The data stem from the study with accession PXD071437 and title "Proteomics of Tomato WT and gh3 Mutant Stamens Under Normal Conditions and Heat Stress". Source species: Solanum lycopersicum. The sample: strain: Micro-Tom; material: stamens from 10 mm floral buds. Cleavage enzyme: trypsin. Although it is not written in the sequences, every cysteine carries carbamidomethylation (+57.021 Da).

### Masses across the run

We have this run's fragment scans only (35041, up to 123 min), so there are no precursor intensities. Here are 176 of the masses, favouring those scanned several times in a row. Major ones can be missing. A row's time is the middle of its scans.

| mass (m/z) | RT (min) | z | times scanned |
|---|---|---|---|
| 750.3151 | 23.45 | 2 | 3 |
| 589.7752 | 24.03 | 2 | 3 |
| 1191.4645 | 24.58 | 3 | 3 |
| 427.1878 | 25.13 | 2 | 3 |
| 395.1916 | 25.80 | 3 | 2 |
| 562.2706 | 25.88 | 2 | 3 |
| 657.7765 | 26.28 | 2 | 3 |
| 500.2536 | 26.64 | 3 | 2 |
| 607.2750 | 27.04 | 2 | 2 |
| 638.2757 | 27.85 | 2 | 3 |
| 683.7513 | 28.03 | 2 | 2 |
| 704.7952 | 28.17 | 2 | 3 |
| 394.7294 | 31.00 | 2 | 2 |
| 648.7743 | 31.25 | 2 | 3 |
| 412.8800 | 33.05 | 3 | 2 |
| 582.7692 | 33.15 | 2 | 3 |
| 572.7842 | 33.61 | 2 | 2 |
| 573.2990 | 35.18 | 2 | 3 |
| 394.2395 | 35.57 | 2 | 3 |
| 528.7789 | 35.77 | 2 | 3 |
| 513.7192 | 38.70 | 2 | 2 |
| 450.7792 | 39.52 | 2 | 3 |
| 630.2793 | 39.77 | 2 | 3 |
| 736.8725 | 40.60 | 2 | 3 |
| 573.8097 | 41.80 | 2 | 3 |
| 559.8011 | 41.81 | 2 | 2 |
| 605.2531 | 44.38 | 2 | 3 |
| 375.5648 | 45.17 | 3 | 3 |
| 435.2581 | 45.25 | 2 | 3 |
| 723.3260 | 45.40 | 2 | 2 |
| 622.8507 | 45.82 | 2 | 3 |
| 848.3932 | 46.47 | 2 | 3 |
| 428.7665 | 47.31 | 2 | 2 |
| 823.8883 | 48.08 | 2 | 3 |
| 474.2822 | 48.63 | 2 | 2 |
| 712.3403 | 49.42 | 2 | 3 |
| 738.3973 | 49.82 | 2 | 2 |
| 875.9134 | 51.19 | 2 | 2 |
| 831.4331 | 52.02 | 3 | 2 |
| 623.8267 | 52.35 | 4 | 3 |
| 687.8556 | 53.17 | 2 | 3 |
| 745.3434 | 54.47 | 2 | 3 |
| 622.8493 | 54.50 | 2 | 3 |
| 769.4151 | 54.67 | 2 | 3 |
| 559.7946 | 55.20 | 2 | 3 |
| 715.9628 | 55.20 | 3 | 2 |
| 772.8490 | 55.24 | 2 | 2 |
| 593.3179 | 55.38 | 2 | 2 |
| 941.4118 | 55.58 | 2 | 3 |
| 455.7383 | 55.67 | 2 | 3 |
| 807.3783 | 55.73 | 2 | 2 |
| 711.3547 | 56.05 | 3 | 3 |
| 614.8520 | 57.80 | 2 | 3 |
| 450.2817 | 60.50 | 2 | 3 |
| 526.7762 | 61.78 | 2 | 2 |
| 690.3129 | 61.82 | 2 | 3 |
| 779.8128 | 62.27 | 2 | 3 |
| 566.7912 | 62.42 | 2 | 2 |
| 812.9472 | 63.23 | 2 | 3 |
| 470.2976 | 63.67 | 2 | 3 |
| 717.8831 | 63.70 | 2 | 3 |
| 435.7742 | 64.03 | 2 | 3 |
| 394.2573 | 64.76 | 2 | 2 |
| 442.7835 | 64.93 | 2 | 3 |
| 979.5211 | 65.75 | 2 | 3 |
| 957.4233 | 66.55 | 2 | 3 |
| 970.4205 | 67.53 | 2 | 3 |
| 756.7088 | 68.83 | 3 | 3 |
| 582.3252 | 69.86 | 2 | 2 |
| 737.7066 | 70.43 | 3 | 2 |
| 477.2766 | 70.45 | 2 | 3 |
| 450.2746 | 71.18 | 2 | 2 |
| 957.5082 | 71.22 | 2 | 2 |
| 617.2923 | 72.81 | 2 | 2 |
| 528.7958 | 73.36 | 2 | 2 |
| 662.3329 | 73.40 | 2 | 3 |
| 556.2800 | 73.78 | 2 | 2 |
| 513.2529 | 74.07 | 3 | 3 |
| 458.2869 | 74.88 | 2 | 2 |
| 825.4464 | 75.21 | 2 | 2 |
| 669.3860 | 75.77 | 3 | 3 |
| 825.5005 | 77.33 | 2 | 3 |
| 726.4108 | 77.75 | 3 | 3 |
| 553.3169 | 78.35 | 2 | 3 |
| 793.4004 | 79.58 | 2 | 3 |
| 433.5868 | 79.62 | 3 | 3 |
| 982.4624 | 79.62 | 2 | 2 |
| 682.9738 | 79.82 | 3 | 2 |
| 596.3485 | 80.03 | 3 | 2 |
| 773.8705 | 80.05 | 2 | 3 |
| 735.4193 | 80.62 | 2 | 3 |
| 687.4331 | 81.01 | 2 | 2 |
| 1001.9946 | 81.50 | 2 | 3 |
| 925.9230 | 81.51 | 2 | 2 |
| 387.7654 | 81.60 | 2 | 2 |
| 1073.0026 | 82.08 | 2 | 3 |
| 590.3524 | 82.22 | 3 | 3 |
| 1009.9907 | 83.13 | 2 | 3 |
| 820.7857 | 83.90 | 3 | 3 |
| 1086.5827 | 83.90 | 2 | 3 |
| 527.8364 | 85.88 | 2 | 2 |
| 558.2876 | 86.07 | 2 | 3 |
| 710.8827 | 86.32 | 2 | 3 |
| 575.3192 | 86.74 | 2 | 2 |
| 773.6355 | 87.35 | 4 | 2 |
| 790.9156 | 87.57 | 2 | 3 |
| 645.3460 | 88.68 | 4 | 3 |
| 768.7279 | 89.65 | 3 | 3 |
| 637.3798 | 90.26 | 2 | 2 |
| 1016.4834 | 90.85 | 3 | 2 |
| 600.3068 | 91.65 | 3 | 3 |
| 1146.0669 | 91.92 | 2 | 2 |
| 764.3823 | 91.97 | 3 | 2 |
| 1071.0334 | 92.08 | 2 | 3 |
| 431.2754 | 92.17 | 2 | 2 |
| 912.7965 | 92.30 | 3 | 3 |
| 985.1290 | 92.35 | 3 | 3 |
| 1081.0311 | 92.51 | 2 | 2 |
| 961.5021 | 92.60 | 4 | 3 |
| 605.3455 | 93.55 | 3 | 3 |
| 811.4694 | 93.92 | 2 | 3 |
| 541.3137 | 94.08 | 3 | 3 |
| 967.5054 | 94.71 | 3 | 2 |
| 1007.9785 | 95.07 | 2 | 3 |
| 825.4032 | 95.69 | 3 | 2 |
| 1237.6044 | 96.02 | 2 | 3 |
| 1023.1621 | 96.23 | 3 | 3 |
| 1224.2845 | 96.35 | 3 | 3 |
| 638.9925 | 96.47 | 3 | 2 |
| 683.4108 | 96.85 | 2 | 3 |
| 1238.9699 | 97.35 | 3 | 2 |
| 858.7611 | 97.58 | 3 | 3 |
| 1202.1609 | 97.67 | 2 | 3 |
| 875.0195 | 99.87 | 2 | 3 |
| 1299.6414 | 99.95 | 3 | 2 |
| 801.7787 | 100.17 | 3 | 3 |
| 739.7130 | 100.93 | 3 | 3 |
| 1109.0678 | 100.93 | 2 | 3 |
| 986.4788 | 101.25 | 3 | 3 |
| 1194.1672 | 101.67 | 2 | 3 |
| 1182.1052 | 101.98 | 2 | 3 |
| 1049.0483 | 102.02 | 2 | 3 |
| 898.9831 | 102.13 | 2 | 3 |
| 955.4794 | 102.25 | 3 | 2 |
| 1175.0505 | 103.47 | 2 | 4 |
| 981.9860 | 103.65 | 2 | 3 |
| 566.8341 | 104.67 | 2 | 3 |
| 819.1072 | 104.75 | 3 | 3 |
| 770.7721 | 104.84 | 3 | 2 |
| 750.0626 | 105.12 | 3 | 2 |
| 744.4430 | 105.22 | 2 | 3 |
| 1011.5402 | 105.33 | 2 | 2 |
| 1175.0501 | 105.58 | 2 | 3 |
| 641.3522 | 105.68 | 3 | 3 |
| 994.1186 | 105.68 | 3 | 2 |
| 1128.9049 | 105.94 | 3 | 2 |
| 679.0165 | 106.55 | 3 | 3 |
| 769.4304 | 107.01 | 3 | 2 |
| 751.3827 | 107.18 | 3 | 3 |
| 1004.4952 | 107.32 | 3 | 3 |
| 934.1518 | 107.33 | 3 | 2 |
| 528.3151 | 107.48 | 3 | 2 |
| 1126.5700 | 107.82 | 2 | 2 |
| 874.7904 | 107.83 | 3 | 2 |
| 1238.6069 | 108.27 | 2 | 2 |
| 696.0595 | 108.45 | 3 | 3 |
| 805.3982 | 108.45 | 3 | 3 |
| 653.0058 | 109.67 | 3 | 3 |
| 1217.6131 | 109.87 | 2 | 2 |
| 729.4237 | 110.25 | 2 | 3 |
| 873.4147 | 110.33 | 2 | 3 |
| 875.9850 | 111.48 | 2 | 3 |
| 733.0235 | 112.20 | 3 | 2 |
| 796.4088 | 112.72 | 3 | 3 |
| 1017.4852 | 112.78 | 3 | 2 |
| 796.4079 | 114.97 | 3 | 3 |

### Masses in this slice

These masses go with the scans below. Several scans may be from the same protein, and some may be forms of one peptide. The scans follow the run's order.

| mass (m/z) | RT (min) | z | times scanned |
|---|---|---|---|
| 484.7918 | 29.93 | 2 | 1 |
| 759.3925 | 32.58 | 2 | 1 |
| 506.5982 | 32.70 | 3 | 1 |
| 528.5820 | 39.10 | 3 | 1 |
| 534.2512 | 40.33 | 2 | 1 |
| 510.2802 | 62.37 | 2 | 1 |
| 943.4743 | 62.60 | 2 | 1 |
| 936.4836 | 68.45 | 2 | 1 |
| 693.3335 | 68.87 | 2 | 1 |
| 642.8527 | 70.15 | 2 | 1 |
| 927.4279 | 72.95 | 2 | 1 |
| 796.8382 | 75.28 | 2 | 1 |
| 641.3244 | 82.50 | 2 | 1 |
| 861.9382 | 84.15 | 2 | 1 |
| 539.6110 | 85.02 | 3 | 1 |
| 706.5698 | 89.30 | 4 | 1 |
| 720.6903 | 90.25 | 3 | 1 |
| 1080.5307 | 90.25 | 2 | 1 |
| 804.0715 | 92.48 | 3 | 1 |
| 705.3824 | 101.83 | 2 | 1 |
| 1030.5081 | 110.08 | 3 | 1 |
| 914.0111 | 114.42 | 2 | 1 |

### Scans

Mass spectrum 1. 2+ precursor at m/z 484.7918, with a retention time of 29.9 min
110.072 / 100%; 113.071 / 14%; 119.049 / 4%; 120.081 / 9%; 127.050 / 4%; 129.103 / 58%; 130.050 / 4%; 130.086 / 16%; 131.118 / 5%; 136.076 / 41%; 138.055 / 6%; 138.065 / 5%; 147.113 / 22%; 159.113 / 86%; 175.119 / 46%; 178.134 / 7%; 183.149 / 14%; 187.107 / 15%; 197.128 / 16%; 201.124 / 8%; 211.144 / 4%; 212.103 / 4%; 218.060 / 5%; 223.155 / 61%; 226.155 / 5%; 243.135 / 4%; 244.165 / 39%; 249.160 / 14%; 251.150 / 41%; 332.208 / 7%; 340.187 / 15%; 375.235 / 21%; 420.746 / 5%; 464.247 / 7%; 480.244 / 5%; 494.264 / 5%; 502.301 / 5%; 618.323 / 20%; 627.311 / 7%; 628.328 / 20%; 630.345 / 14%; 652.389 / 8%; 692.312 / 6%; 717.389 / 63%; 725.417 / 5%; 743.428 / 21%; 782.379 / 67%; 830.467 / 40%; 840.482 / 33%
Best candidate: KPIEVSAPK - confident
Source protein: MOB kinase activator-like 1A (LOC101260752, A0A3Q7HQW3)
Interpreted peaks: 129.103 = y1-H2O | 130.086 = y1-NH3 | 147.113 = y1 | 226.155 = b2 | 244.165 = y2 | 420.746 = y8^2 | 630.345 = y6 | 725.417 = b7 | 743.428 = y7 | 840.482 = y8

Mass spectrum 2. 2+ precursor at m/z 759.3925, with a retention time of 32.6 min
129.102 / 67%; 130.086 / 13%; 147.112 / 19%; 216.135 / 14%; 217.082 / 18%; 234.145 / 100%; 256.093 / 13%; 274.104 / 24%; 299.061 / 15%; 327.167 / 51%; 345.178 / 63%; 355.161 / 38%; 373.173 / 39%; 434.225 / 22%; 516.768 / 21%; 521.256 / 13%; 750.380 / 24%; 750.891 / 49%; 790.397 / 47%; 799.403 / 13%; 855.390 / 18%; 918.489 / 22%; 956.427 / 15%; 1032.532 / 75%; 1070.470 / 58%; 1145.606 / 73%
Best candidate: ESGVINKENIAESK - confident
Source protein: ATP synthase subunit beta, chloroplastic (atpB, Q2MI93)
Interpreted peaks: 129.102 = y1-H2O | 130.086 = y1-NH3 | 147.112 = y1 | 216.135 = y2-H2O | 217.082 = b2 | 234.145 = y2 | 256.093 = b3-H2O | 274.104 = b3 | 345.178 = y3-H2O | 355.161 = b4-H2O | 373.173 = b4 | 434.225 = y4 | 516.768 = y9^2 | 790.397 = y7 | 918.489 = y8 | 1032.532 = y9 | 1145.606 = y10

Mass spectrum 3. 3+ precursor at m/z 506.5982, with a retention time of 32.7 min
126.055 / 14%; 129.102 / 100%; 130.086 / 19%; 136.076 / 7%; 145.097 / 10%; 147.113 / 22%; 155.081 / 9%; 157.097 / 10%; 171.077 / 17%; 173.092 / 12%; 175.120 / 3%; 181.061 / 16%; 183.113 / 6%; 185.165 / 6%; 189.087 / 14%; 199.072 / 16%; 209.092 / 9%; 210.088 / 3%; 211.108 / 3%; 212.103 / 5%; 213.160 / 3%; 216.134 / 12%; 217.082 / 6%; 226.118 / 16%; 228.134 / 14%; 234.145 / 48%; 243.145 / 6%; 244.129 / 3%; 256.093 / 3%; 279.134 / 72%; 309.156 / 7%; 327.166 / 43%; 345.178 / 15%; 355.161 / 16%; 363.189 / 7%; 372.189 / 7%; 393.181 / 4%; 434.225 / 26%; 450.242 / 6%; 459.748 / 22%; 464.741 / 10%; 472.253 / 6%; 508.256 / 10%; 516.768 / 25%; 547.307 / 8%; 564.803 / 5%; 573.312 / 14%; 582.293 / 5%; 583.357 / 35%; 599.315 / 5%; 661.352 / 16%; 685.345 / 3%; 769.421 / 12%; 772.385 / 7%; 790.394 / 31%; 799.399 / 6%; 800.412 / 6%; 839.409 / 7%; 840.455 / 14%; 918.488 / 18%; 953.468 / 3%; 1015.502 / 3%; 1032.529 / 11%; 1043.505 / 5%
The same neutral mass as scan 2, at another charge and at about the same time. Recurring here: scan 2's b2, y1, y2, y4, y7, y8, y9 and y9^2.
Best candidate: ESGVINKENIAESK - confident
Source protein: ATP synthase subunit beta, chloroplastic (atpB, Q2MI93)
Interpreted peaks: 129.102 = y1-H2O | 130.086 = y1-NH3 | 147.113 = y1 | 157.097 = int(GV) | 173.092 = y3-H2O^2 | 185.165 = int(VI-CO) | 189.087 = a2 | 199.072 = b2-H2O | 213.160 = int(VI) | 216.134 = y2-H2O | 217.082 = b2 | 226.118 = int(SGV-H2O) | 228.134 = int(IN) | 234.145 = y2 | 243.145 = int(NK) | 244.129 = int(SGV) | 256.093 = b3-H2O | 345.178 = y3-H2O | 355.161 = b4-H2O | 363.189 = y3 | 372.189 = int(NKE) | 434.225 = y4 | 459.748 = y8^2 | 508.256 = y9-NH3^2 | 516.768 = y9^2 | 547.307 = y5 | 564.803 = y10-NH3^2 | 573.312 = y10^2 | 582.293 = b6-H2O | 661.352 = y6 | 772.385 = y7-H2O | 790.394 = y7 | 918.488 = y8 | 953.468 = b9-H2O | 1015.502 = y9-NH3 | 1032.529 = y9

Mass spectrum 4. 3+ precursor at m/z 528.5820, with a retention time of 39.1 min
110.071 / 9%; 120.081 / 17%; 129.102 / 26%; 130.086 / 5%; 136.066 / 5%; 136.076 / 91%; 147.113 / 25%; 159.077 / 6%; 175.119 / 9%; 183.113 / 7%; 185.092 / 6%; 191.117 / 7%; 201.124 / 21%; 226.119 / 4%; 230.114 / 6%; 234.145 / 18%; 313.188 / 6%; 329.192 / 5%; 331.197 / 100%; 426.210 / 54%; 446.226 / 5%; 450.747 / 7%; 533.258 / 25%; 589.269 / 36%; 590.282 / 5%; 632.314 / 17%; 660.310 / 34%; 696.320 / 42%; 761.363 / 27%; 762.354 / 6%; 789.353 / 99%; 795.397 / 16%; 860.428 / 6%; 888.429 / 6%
Best candidate: RPGDYAEVYSDPSK - confident
Source protein: NAD(P)-binding domain-containing protein (A0A3Q7JRE4)
Interpreted peaks: 129.102 = y1-H2O | 130.086 = y1-NH3 | 136.076 = immonium Y | 147.113 = y1 | 185.092 = int(PS) | 234.145 = y2 | 313.188 = y3-H2O | 331.197 = y3 | 426.210 = b4 | 446.226 = y4 | 533.258 = y5 | 589.269 = b5 | 632.314 = a6 | 660.310 = b6 | 696.320 = y6 | 761.363 = a7 | 789.353 = b7 | 860.428 = a8 | 888.429 = b8

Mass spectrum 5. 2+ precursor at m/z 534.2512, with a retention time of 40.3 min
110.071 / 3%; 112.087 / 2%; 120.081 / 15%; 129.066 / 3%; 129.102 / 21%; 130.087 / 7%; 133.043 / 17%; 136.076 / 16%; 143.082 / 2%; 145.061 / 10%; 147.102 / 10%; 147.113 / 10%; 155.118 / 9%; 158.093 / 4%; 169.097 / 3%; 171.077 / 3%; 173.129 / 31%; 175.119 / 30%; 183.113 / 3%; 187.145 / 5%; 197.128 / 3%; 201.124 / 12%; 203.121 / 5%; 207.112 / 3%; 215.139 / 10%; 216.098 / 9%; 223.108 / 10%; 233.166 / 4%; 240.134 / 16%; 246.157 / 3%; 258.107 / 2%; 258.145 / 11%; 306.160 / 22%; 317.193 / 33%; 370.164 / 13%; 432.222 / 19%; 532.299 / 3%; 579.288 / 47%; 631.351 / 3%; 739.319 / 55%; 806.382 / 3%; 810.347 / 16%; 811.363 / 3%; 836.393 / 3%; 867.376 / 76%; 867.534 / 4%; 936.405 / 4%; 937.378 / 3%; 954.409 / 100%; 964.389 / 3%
Best candidate: ISGACFDAAR - confident
Source protein: NAD(P)-binding domain-containing protein (A0A3Q7JRE4)
Interpreted peaks: 112.087 = immonium R-NH3 | 120.081 = immonium F | 129.066 = int(GA) | 133.043 = immonium C(cam) | 143.082 = int(AA) | 145.061 = int(SG) | 158.093 = y1-NH3 | 173.129 = a2 | 175.119 = y1 | 183.113 = b2-H2O | 201.124 = b2 | 216.098 = int(SGA) | 240.134 = b3-H2O | 246.157 = y2 | 258.107 = int(DAA) | 258.145 = b3 | 317.193 = y3 | 370.164 = y6^2 | 432.222 = y4 | 579.288 = y5 | 739.319 = y6 | 867.376 = y8 | 936.405 = y9-H2O | 937.378 = y9-NH3 | 954.409 = y9

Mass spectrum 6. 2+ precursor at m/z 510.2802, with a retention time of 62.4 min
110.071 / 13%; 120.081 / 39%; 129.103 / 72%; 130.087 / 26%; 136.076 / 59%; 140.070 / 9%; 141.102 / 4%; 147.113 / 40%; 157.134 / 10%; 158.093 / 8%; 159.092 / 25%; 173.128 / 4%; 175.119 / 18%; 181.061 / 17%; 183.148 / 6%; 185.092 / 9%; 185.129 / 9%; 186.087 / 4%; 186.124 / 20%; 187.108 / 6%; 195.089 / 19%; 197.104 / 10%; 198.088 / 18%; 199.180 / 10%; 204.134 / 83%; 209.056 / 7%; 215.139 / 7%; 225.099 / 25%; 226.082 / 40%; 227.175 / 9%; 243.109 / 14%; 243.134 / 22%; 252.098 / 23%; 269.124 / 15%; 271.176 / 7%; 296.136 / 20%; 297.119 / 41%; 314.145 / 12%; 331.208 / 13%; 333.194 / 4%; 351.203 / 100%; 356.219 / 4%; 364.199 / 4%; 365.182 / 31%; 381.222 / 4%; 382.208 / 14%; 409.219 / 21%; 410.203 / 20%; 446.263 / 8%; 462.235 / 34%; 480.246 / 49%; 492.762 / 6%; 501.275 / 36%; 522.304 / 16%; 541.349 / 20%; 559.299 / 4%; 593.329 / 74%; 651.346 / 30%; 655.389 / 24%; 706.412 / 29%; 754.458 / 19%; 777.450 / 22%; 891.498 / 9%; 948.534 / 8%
Best candidate: QNALLEFGK - confident
Source protein: Cysteine proteinase inhibitor (STC, Q9SE08)
Interpreted peaks: 120.081 = immonium F | 129.103 = y1-H2O | 130.087 = y1-NH3 | 147.113 = y1 | 157.134 = int(AL-CO) | 158.093 = int(NA-CO) | 185.129 = int(AL) | 186.087 = int(NA) | 186.124 = y2-H2O | 187.108 = y2-NH3 | 199.180 = int(LL-CO) | 204.134 = y2 | 215.139 = int(LE-CO) | 225.099 = b2-H2O | 226.082 = b2-NH3 | 227.175 = int(LL) | 243.109 = b2 | 243.134 = int(LE) | 296.136 = b3-H2O | 297.119 = b3-NH3 | 314.145 = b3 | 333.194 = y3-H2O | 351.203 = y3 | 356.219 = int(LLE) | 409.219 = b4-H2O | 410.203 = b4-NH3 | 462.235 = y4-H2O | 480.246 = y4 | 501.275 = precursor-H2O^2 | 522.304 = b5-H2O | 593.329 = y5 | 651.346 = b6-H2O | 706.412 = y6 | 777.450 = y7 | 891.498 = y8

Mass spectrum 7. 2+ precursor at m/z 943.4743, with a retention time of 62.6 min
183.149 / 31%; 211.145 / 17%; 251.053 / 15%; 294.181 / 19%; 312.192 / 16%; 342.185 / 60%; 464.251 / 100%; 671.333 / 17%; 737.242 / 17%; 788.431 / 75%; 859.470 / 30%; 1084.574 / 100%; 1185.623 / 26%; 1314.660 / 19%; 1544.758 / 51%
Best candidate: MPITEETPQAPINPYGK - fairly confident
Source protein: NAD(P)-binding domain-containing protein (A0A3Q7JRE4)
Interpreted peaks: 183.149 = int(PI-CO) | 211.145 = int(PI) | 294.181 = int(PIT-H2O) | 312.192 = int(PIT) | 342.185 = b3 | 464.251 = y4 | 788.431 = y7 | 859.470 = y8 | 1084.574 = y10 | 1185.623 = y11 | 1314.660 = y12 | 1544.758 = y14

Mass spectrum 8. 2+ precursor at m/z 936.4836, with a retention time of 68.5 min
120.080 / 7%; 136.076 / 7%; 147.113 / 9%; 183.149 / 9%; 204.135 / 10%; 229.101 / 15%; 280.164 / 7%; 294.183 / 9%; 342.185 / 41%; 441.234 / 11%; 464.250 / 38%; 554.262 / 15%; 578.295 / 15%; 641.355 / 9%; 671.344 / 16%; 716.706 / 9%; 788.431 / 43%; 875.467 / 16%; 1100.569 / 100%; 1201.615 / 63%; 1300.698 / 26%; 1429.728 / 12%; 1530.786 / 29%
Best candidate: MPITEVTPQSPINPYGK - confident
Source protein: a variant or close relative of NAD(P)-binding domain-containing protein (A0A3Q7JRE4)
Interpreted peaks: 136.076 = immonium Y | 147.113 = y1 | 204.135 = y2 | 229.101 = b2 | 342.185 = b3 | 441.234 = int(PITE) | 464.250 = y4 | 554.262 = b5-H2O | 578.295 = y5 | 641.355 = int(PITEVT) | 671.344 = b6 | 788.431 = y7 | 875.467 = y8 | 1100.569 = y10 | 1201.615 = y11 | 1300.698 = y12 | 1429.728 = y13 | 1530.786 = y14

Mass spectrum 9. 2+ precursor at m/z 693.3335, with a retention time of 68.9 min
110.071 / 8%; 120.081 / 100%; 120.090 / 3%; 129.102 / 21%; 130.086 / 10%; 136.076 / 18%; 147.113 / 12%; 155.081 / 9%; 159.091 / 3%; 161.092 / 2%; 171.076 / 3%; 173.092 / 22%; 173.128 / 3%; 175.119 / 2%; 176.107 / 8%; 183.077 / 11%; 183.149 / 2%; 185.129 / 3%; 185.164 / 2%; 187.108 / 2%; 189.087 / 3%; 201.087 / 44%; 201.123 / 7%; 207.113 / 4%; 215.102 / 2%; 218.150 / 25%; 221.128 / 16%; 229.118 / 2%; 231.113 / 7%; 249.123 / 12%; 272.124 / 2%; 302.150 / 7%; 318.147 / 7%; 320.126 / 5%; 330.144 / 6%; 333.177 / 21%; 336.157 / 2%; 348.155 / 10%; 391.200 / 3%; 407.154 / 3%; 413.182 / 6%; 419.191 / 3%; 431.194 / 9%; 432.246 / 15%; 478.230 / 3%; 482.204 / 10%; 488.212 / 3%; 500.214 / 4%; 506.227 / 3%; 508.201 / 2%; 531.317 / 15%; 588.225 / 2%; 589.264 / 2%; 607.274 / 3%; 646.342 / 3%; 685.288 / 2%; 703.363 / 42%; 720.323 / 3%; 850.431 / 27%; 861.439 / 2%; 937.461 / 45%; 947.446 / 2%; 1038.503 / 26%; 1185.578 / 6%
Best candidate: EAFTSFGDVVDAK - confident
Source protein: RRM domain-containing protein (A0A3Q7GM59)
Interpreted peaks: 120.081 = immonium F | 129.102 = y1-H2O | 130.086 = y1-NH3 | 147.113 = y1 | 161.092 = int(TS-CO) | 171.076 = int(TS-H2O) | 173.092 = a2 | 183.077 = b2-H2O | 187.108 = int(DV-CO) | 189.087 = int(TS) | 201.087 = b2 | 201.123 = y2-NH3 | 215.102 = int(DV) | 218.150 = y2 | 221.128 = int(FT-CO) | 231.113 = int(FT-H2O) | 249.123 = int(FT) | 272.124 = int(GDV) | 318.147 = int(FTS-H2O) | 320.126 = int(FGD) | 330.144 = b3-H2O | 333.177 = y3 | 336.157 = int(FTS) | 348.155 = b3 | 407.154 = int(SFGD) | 419.191 = int(FGDV) | 431.194 = b4-H2O | 432.246 = y4 | 531.317 = y5 | 646.342 = y6 | 703.363 = y7 | 850.431 = y8 | 937.461 = y9 | 1038.503 = y10 | 1185.578 = y11

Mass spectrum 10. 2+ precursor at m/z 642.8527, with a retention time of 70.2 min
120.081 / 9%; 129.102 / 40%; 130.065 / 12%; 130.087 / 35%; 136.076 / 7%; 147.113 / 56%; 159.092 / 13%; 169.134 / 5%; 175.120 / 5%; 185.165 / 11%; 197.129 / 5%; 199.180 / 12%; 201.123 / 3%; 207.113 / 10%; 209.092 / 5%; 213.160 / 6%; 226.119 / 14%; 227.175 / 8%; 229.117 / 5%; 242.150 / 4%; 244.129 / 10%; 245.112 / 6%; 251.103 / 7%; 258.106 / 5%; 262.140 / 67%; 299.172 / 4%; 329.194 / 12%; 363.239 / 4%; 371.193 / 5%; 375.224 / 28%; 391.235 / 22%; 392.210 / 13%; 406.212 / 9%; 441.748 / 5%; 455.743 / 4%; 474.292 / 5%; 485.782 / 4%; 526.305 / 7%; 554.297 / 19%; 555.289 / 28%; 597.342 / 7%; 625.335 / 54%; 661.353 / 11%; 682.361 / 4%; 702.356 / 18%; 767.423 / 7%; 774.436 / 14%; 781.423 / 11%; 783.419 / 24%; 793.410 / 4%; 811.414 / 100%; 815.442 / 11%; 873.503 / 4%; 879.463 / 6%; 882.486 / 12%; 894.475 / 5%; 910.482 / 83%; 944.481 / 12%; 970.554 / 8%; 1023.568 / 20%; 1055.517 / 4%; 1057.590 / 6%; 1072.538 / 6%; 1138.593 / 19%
Best candidate: VLQELFPEPGR - fairly confident
Source protein: NAD(P)-binding domain-containing protein (A0A3Q7JRE4)
Interpreted peaks: 120.081 = immonium F | 175.120 = y1 | 185.165 = a2 | 213.160 = b2 | 329.194 = y3 | 555.289 = y5 | 702.356 = y6 | 815.442 = y7 | 944.481 = y8 | 1055.517 = y9-NH3 | 1072.538 = y9
Probable second peptide in the scan: LLSPVIGQLSEK [z=2] - 147.113 = y1 | 227.175 = b2 | 661.353 = y6 | 774.436 = y7 | 873.503 = y8 | 970.554 = y9 | 1057.590 = y10

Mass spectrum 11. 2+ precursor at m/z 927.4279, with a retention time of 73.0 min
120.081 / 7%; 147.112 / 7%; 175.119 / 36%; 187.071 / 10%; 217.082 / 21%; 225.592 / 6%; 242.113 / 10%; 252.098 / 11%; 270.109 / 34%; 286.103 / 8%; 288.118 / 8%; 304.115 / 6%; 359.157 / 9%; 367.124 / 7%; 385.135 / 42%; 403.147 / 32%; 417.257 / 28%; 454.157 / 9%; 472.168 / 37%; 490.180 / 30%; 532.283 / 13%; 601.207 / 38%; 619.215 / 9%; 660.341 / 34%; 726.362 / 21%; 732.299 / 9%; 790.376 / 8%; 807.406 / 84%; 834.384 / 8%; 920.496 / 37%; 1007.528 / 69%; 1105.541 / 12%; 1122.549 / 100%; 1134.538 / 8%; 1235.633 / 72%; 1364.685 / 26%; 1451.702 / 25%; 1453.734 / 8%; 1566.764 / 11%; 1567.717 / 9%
Best candidate: [Acetyl]-GSTDSELDSIFQDNKR - confident
Source protein: Uncharacterized protein (A0A3Q7J0I8)
Interpreted peaks: 120.081 = immonium F | 175.119 = y1 | 187.071 = b2 | 217.082 = int(TD) | 270.109 = b3-H2O | 286.103 = int(STD-H2O) | 288.118 = b3 | 304.115 = int(STD) | 385.135 = b4-H2O | 403.147 = b4 | 417.257 = y3 | 472.168 = b5-H2O | 490.180 = b5 | 532.283 = y4 | 601.207 = b6-H2O | 619.215 = b6 | 660.341 = y5 | 726.362 = y12^2 | 732.299 = b7 | 790.376 = y6-NH3 | 807.406 = y6 | 834.384 = y14^2 | 920.496 = y7 | 1007.528 = y8 | 1105.541 = y9-NH3 | 1122.549 = y9 | 1235.633 = y10 | 1364.685 = y11 | 1451.702 = y12 | 1566.764 = y13

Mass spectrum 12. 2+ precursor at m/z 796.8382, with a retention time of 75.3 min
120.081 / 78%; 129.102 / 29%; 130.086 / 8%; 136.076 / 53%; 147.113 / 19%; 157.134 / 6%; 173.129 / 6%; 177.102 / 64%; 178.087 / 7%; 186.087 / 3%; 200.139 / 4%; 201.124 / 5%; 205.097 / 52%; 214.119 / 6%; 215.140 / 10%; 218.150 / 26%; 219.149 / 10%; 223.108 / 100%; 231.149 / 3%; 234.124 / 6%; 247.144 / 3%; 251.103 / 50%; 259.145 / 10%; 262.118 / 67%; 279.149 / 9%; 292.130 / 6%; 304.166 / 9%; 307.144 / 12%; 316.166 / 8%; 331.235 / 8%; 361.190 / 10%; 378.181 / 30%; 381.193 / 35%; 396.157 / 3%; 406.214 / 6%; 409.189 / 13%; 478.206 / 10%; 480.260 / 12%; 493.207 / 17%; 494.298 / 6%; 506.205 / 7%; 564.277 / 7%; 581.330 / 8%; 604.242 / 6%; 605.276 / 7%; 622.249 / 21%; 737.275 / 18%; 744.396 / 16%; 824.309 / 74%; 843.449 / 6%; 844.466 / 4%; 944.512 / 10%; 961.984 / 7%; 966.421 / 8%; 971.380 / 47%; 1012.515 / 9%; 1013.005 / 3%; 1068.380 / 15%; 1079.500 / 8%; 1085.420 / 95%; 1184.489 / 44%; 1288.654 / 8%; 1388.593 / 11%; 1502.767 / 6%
Best candidate: GFGFVNFSDEDCAK - confident
Source protein: RRM domain-containing protein (A0A3Q7GM59)
Interpreted peaks: 120.081 = immonium F | 129.102 = y1-H2O | 130.086 = y1-NH3 | 147.113 = y1 | 177.102 = a2 | 200.139 = y2-H2O | 201.124 = y2-NH3 | 205.097 = b2 | 214.119 = int(VN) | 218.150 = y2 | 219.149 = int(FV-CO) | 234.124 = a3 | 247.144 = int(FV) | 262.118 = b3 | 304.166 = int(GFV) | 361.190 = int(FVN) | 378.181 = y3 | 381.193 = a4 | 409.189 = b4 | 493.207 = y4 | 604.242 = y5-H2O | 605.276 = b6-NH3 | 622.249 = y5 | 737.275 = y6 | 824.309 = y7 | 971.380 = y8 | 1085.420 = y9 | 1184.489 = y10
Probable second peptide in the scan: SYITGYQASKDDITVYSYLAK [z=3] - 251.103 = b2 | 331.235 = y3 | 494.298 = y4 | 581.330 = y5 | 744.396 = y6 | 944.512 = y8 | 1502.767 = y13

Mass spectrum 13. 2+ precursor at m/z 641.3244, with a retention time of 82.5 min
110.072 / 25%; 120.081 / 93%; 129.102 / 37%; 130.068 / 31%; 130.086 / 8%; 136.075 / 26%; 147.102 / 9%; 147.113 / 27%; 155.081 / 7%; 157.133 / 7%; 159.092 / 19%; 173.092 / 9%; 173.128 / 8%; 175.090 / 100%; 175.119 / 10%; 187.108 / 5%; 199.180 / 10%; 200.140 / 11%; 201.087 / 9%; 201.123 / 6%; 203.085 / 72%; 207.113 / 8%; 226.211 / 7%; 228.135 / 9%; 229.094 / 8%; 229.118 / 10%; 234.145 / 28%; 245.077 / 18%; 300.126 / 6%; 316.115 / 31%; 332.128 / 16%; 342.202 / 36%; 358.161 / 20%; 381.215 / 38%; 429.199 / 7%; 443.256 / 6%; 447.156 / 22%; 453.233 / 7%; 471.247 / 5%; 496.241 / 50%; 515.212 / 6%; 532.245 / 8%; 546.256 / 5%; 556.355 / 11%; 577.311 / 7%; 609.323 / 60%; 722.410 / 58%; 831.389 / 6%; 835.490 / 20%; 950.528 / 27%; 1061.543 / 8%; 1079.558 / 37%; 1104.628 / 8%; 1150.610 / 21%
Best candidate: MAEDIILDFSK - confident
Source protein: NAD(P)-binding domain-containing protein (A0A3Q7JRE4)
Interpreted peaks: 120.081 = immonium F | 129.102 = y1-H2O | 130.086 = y1-NH3 | 147.113 = y1 | 173.092 = int(AE-CO) | 175.090 = a2 | 201.087 = int(AE) | 201.123 = int(DI-CO) | 203.085 = b2 | 229.118 = int(DI) | 234.145 = y2 | 245.077 = int(ED) | 316.115 = int(AED) | 332.128 = b3 | 342.202 = int(DII) | 358.161 = int(EDI) | 381.215 = y3 | 429.199 = int(AEDI) | 447.156 = b4 | 471.247 = int(EDII) | 496.241 = y4 | 609.323 = y5 | 722.410 = y6 | 835.490 = y7 | 950.528 = y8 | 1061.543 = y9-H2O | 1079.558 = y9 | 1150.610 = y10

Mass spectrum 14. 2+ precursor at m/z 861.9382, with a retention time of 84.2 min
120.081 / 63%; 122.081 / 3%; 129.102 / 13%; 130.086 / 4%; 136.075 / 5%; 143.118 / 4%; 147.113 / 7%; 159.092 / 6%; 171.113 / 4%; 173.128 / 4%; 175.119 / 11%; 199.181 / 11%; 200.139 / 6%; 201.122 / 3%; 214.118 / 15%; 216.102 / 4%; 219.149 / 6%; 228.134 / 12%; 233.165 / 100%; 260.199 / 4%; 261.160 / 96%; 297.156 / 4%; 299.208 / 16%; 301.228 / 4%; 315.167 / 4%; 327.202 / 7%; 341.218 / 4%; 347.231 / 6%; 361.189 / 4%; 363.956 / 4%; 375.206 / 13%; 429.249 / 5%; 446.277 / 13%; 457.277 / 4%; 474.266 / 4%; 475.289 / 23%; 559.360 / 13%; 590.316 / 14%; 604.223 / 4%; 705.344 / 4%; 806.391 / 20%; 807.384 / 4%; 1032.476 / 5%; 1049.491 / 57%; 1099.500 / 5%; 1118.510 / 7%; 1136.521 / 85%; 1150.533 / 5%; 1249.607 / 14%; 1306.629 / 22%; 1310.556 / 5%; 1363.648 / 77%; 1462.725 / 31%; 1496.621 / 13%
Best candidate: LFVGGLSWGTDDQSLK - confident
Source protein: RRM domain-containing protein (A0A3Q7GM59)
Interpreted peaks: 120.081 = immonium F | 129.102 = y1-H2O | 130.086 = y1-NH3 | 143.118 = int(GL-CO) | 147.113 = y1 | 159.092 = immonium W | 171.113 = int(GL) | 173.128 = int(LS-CO) | 201.122 = int(LS) | 214.118 = int(VGG) | 228.134 = int(GGL) | 233.165 = a2 | 260.199 = y2 | 261.160 = b2 | 315.167 = int(GGLS) | 327.202 = int(VGGL) | 347.231 = y3 | 361.189 = int(FVGG) | 446.277 = a5 | 457.277 = y4-H2O | 474.266 = b5 | 475.289 = y4 | 590.316 = y5 | 705.344 = y6 | 806.391 = y7 | 1032.476 = y9-NH3 | 1049.491 = y9 | 1118.510 = y10-H2O | 1136.521 = y10 | 1249.607 = y11 | 1306.629 = y12 | 1363.648 = y13 | 1462.725 = y14

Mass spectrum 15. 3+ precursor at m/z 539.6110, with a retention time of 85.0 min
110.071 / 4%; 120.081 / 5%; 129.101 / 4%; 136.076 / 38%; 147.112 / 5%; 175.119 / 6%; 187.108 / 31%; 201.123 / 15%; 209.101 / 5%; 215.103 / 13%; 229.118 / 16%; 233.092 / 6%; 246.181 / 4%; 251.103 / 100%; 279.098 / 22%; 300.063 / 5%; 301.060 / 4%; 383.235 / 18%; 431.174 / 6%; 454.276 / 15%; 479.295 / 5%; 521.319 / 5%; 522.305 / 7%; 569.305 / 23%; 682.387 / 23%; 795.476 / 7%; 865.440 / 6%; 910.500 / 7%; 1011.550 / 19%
Best candidate: DYIDVTDLIDAHVK - confident
Source protein: NAD(P)-binding domain-containing protein (A0A3Q7JRE4)
Interpreted peaks: 110.071 = immonium H | 129.101 = y1-H2O | 136.076 = immonium Y | 147.112 = y1 | 187.108 = int(DV-CO) | 201.123 = int(VT) | 209.101 = int(AH) | 215.103 = int(DV) | 229.118 = int(ID) | 246.181 = y2 | 251.103 = a2 | 279.098 = b2 | 383.235 = y3 | 431.174 = int(DVTD) | 454.276 = y4 | 569.305 = y5 | 682.387 = y6 | 795.476 = y7 | 910.500 = y8 | 1011.550 = y9

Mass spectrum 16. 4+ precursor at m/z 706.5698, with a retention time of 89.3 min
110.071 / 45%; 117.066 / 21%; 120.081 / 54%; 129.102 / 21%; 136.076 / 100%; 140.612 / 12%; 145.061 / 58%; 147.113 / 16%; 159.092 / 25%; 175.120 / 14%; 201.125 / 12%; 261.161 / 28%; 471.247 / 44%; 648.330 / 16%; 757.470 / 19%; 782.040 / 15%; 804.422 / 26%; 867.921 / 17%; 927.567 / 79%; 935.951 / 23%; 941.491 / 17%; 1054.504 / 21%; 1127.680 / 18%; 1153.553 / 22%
Best candidate: SGGDYWTWHNLECYLHGVAGTQGSK - fairly confident
Source protein: Phospholipase A1 (A0A3Q7FQ25)
Interpreted peaks: 110.071 = immonium H | 117.066 = a2 | 129.102 = y1-H2O | 136.076 = immonium Y | 145.061 = b2 | 147.113 = y1 | 159.092 = immonium W | 471.247 = y10^2 | 648.330 = y7 | 782.040 = y20^3 | 804.422 = y9 | 935.951 = y17^2 | 941.491 = y10

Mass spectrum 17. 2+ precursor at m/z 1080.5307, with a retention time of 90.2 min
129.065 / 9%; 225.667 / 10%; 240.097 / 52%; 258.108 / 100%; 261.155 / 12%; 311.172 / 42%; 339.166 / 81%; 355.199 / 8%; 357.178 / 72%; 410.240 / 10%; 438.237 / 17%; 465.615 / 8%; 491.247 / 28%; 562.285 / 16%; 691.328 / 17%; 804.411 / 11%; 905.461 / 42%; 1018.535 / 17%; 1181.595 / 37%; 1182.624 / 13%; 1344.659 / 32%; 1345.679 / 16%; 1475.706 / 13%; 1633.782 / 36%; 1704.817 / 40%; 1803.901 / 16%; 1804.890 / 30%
Best candidate: EQVVAGTMYYITLEATEGGK - confident
Source protein: Cysteine proteinase inhibitor (STC, Q9SE08)
Interpreted peaks: 129.065 = int(AG) | 240.097 = b2-H2O | 258.108 = b2 | 261.155 = y3 | 339.166 = b3-H2O | 357.178 = b3 | 438.237 = b4-H2O | 491.247 = y5 | 562.285 = y6 | 691.328 = y7 | 804.411 = y8 | 905.461 = y9 | 1018.535 = y10 | 1181.595 = y11 | 1344.659 = y12 | 1475.706 = y13 | 1633.782 = y15 | 1704.817 = y16 | 1803.901 = y17 | 1804.890 = y17 M+1

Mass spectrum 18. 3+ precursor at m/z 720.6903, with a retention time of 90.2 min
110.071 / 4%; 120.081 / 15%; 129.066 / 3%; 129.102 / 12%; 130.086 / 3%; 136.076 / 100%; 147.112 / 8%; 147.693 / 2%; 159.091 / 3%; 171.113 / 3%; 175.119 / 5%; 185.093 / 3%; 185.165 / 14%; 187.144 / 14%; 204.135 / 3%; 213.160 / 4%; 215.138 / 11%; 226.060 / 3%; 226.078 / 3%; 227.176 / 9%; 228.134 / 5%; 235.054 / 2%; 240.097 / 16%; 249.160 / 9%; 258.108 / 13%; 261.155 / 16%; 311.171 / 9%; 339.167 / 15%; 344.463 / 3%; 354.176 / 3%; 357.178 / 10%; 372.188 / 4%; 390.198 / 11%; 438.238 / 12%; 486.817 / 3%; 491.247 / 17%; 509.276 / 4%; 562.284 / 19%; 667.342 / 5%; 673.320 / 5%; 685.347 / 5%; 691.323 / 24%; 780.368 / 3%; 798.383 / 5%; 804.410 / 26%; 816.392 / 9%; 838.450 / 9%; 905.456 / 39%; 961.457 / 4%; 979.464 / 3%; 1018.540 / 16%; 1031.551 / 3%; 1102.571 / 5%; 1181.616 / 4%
Same neutral mass as scan 17, in a different charge state and at about the same time. The peaks in common include that scan's y3, y5, y6, y7, y8, y9, y10 and y11.
Best candidate: EQVVAGTMYYITLEATEGGK - confident
Source protein: Cysteine proteinase inhibitor (STC, Q9SE08)
Interpreted peaks: 129.066 = int(AG) | 129.102 = y1-H2O | 130.086 = y1-NH3 | 136.076 = immonium Y | 147.112 = y1 | 171.113 = int(VA) | 187.144 = int(IT-CO) | 204.135 = y2 | 215.138 = int(IT) | 228.134 = int(QV) | 240.097 = b2-H2O | 258.108 = b2 | 261.155 = y3 | 339.167 = b3-H2O | 357.178 = b3 | 372.188 = y4-H2O | 390.198 = y4 | 438.238 = b4-H2O | 491.247 = y5 | 509.276 = b5-H2O | 562.284 = y6 | 667.342 = b7-H2O | 673.320 = y7-H2O | 685.347 = b7 | 691.323 = y7 | 780.368 = y14-NH3^2 | 798.383 = b8-H2O | 804.410 = y8 | 816.392 = b8 | 905.456 = y9 | 961.457 = b9-H2O | 979.464 = b9 | 1018.540 = y10 | 1181.616 = y11

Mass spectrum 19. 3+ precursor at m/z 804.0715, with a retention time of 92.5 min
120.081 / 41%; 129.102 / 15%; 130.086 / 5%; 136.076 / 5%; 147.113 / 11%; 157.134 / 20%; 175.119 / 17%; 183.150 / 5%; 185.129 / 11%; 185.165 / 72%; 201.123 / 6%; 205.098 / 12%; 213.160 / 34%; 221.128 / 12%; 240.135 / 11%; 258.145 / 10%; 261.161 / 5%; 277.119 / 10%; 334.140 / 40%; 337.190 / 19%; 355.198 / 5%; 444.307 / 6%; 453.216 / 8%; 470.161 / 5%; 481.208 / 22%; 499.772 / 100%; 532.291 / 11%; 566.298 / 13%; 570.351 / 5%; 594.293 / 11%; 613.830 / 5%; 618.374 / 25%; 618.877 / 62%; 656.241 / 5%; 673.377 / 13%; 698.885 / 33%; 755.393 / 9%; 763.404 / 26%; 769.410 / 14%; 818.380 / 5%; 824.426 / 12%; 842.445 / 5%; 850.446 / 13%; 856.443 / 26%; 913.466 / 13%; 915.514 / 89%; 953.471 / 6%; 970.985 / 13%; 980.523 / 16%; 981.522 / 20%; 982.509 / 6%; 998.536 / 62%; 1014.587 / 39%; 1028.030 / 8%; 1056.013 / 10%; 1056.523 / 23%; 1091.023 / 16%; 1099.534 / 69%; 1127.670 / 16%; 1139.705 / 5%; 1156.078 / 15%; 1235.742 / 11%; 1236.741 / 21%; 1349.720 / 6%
Best candidate: VLSGNNNWEGLLDPLDNDLRR - confident
Source protein: Phospholipase A1 (A0A3Q7FQ25)
Interpreted peaks: 175.119 = y1 | 185.165 = a2 | 201.123 = int(LS) | 213.160 = b2 | 240.135 = int(LSG-H2O) | 258.145 = int(LSG) | 337.190 = y5^2 | 444.307 = y3 | 499.772 = y8^2 | 613.830 = y10^2 | 673.377 = y5 | 698.885 = y12^2 | 763.404 = y13^2 | 856.443 = y14^2 | 913.466 = y15^2 | 980.523 = y8-H2O | 981.522 = y8-NH3 | 998.536 = y8 | 1056.013 = y18^2 | 1056.523 = y18^2 M+1 | 1091.023 = y19-NH3^2 | 1099.534 = y19^2 | 1156.078 = y20^2

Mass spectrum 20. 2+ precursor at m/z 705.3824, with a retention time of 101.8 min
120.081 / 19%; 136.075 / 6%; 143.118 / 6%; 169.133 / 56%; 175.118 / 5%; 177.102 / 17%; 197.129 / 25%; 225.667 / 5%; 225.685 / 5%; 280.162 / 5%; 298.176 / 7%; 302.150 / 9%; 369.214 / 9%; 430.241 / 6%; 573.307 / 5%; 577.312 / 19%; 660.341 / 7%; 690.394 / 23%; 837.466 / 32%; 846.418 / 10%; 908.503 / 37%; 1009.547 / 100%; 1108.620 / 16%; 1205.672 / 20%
Best candidate: GFPVTAFLFASPR - confident
Source protein: Phospholipase A1 (A0A3Q7FQ25)
Interpreted peaks: 120.081 = immonium F | 169.133 = int(PV-CO) | 175.118 = y1 | 177.102 = a2 | 197.129 = int(PV) | 298.176 = int(PVT) | 302.150 = b3 | 369.214 = int(PVTA) | 430.241 = y4 | 573.307 = b6 | 577.312 = y5 | 690.394 = y6 | 837.466 = y7 | 908.503 = y8 | 1009.547 = y9 | 1108.620 = y10 | 1205.672 = y11

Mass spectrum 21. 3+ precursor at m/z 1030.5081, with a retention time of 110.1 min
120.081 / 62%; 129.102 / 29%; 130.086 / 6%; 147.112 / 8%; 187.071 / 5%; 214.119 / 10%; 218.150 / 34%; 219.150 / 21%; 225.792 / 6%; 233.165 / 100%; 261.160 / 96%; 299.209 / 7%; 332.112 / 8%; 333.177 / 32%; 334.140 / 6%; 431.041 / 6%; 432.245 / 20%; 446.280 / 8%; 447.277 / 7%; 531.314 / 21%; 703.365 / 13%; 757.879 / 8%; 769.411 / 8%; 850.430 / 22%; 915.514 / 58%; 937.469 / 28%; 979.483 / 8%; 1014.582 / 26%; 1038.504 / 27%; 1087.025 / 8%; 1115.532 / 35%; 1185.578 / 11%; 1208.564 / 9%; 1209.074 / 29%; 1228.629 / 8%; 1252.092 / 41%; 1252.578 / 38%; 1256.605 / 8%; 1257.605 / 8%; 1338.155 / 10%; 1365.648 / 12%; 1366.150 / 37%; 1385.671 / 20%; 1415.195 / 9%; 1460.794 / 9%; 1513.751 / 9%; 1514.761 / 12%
Against scan 9, the neutral mass is about 1703.85 Da heavier. Recurring here: scan 9's y3, y4, y5, y7, y8, y9, y10 and y11.
Best candidate: LFVGGLSWGTDDQSLKEAFTSFGDVVDAK - confident
Source protein: RRM domain-containing protein (A0A3Q7GM59)
Interpreted peaks: 120.081 = immonium F | 129.102 = y1-H2O | 130.086 = y1-NH3 | 147.112 = y1 | 187.071 = int(DA) | 214.119 = int(VGG) | 218.150 = y2 | 233.165 = a2 | 261.160 = b2 | 332.112 = int(TDD) | 333.177 = y3 | 432.245 = y4 | 531.314 = y5 | 703.365 = y7 | 850.430 = y8 | 937.469 = y9 | 1038.504 = y10 | 1087.025 = y20^2 | 1115.532 = y21^2 | 1185.578 = y11 | 1208.564 = y22^2 | 1252.092 = y23^2 | 1256.605 = y12 | 1257.605 = y12 M+1 | 1365.648 = y26^2 | 1385.671 = y13 | 1415.195 = y27^2 | 1513.751 = y14 | 1514.761 = y14 M+1

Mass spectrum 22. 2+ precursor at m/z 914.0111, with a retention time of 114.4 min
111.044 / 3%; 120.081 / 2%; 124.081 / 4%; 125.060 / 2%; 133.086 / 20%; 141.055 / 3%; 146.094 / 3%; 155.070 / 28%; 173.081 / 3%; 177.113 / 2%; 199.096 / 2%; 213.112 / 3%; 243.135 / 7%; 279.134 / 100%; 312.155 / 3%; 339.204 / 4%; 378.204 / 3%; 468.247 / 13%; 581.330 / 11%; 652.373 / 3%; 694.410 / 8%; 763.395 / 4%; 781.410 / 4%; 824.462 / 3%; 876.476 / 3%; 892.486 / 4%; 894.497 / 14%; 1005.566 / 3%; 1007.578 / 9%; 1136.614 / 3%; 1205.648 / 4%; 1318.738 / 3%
Best candidate: ELAPLQEIIESIIVPY - confident
Source protein: MOB kinase activator-like 1A (LOC101260752, A0A3Q7HQW3)
Interpreted peaks: 243.135 = b2 | 279.134 = y2 | 339.204 = int(PLQ) | 378.204 = y3 | 468.247 = int(PLQE) | 581.330 = int(PLQEI) | 652.373 = b6 | 694.410 = int(PLQEII) | 763.395 = b7-H2O | 781.410 = b7 | 876.476 = b8-H2O | 894.497 = b8 | 1007.578 = b9 | 1136.614 = b10 | 1205.648 = b11-H2O | 1318.738 = b12-H2O

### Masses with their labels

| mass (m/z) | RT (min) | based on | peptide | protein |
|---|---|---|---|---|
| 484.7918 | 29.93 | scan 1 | KPIEVSAPK | MOB kinase activator-like 1A (A0A3Q7HQW3) |
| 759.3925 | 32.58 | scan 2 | ESGVINKENIAESK | atpB |
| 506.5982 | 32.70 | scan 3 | ESGVINKENIAESK | atpB |
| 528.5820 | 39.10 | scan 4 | RPGDYAEVYSDPSK | NAD(P)-binding domain-containing protein (A0A3Q7JRE4) |
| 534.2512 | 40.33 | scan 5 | ISGACFDAAR | NAD(P)-binding domain-containing protein (A0A3Q7JRE4) |
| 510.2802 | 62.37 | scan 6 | QNALLEFGK | STC |
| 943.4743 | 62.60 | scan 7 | MPITEETPQAPINPYGK | NAD(P)-binding domain-containing protein (A0A3Q7JRE4) |
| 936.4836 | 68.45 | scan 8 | MPITEVTPQSPINPYGK | a variant or close relative of NAD(P)-binding domain-containing protein (A0A3Q7JRE4) |
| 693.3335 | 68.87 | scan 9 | EAFTSFGDVVDAK | RRM domain-containing protein (A0A3Q7GM59) |
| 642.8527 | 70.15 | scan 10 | VLQELFPEPGR | NAD(P)-binding domain-containing protein (A0A3Q7JRE4) |
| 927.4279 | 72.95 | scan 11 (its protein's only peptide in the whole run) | [Acetyl]-GSTDSELDSIFQDNKR | Uncharacterized protein (A0A3Q7J0I8) (rests on one peptide) |
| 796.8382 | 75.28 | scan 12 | GFGFVNFSDEDCAK | RRM domain-containing protein (A0A3Q7GM59) |
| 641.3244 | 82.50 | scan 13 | MAEDIILDFSK | NAD(P)-binding domain-containing protein (A0A3Q7JRE4) |
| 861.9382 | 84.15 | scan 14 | LFVGGLSWGTDDQSLK | RRM domain-containing protein (A0A3Q7GM59) |
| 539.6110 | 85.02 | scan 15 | DYIDVTDLIDAHVK | NAD(P)-binding domain-containing protein (A0A3Q7JRE4) |
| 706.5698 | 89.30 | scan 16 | SGGDYWTWHNLECYLHGVAGTQGSK | Phospholipase A1 (A0A3Q7FQ25) |
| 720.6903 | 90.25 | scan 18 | EQVVAGTMYYITLEATEGGK | STC |
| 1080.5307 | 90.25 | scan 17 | EQVVAGTMYYITLEATEGGK | STC |
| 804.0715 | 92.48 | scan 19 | VLSGNNNWEGLLDPLDNDLRR | Phospholipase A1 (A0A3Q7FQ25) |
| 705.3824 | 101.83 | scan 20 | GFPVTAFLFASPR | Phospholipase A1 (A0A3Q7FQ25) |
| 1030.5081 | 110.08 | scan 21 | LFVGGLSWGTDDQSLKEAFTSFGDVVDAK | RRM domain-containing protein (A0A3Q7GM59) |
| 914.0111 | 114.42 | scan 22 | ELAPLQEIIESIIVPY | MOB kinase activator-like 1A (A0A3Q7HQW3) |

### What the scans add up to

- Scans 1 and 22: 2 peptides of MOB kinase activator-like 1A (LOC101260752, A0A3Q7HQW3). These scans cover residues 105-113 and 200-215 of its 215 residues.
- Scans 4, 5, 7, 8, 10, 13 and 15: 7 peptides of NAD(P)-binding domain-containing protein (A0A3Q7JRE4) or of its close relatives.
- Scans 6, 17 and 18: 2 peptides of Cysteine proteinase inhibitor (STC, Q9SE08). These scans cover residues 30-38 and 44-63 of its 94 residues.
- Scans 9, 12, 14 and 21: 4 peptides of RRM domain-containing protein (A0A3Q7GM59). These scans cover residues 41-69 and 81-94 of its 111 residues.
- Scans 16, 19 and 20: 3 peptides of Phospholipase A1 (A0A3Q7FQ25). These scans cover residues 254-266, 406-426 and 704-728 of its 1154 residues.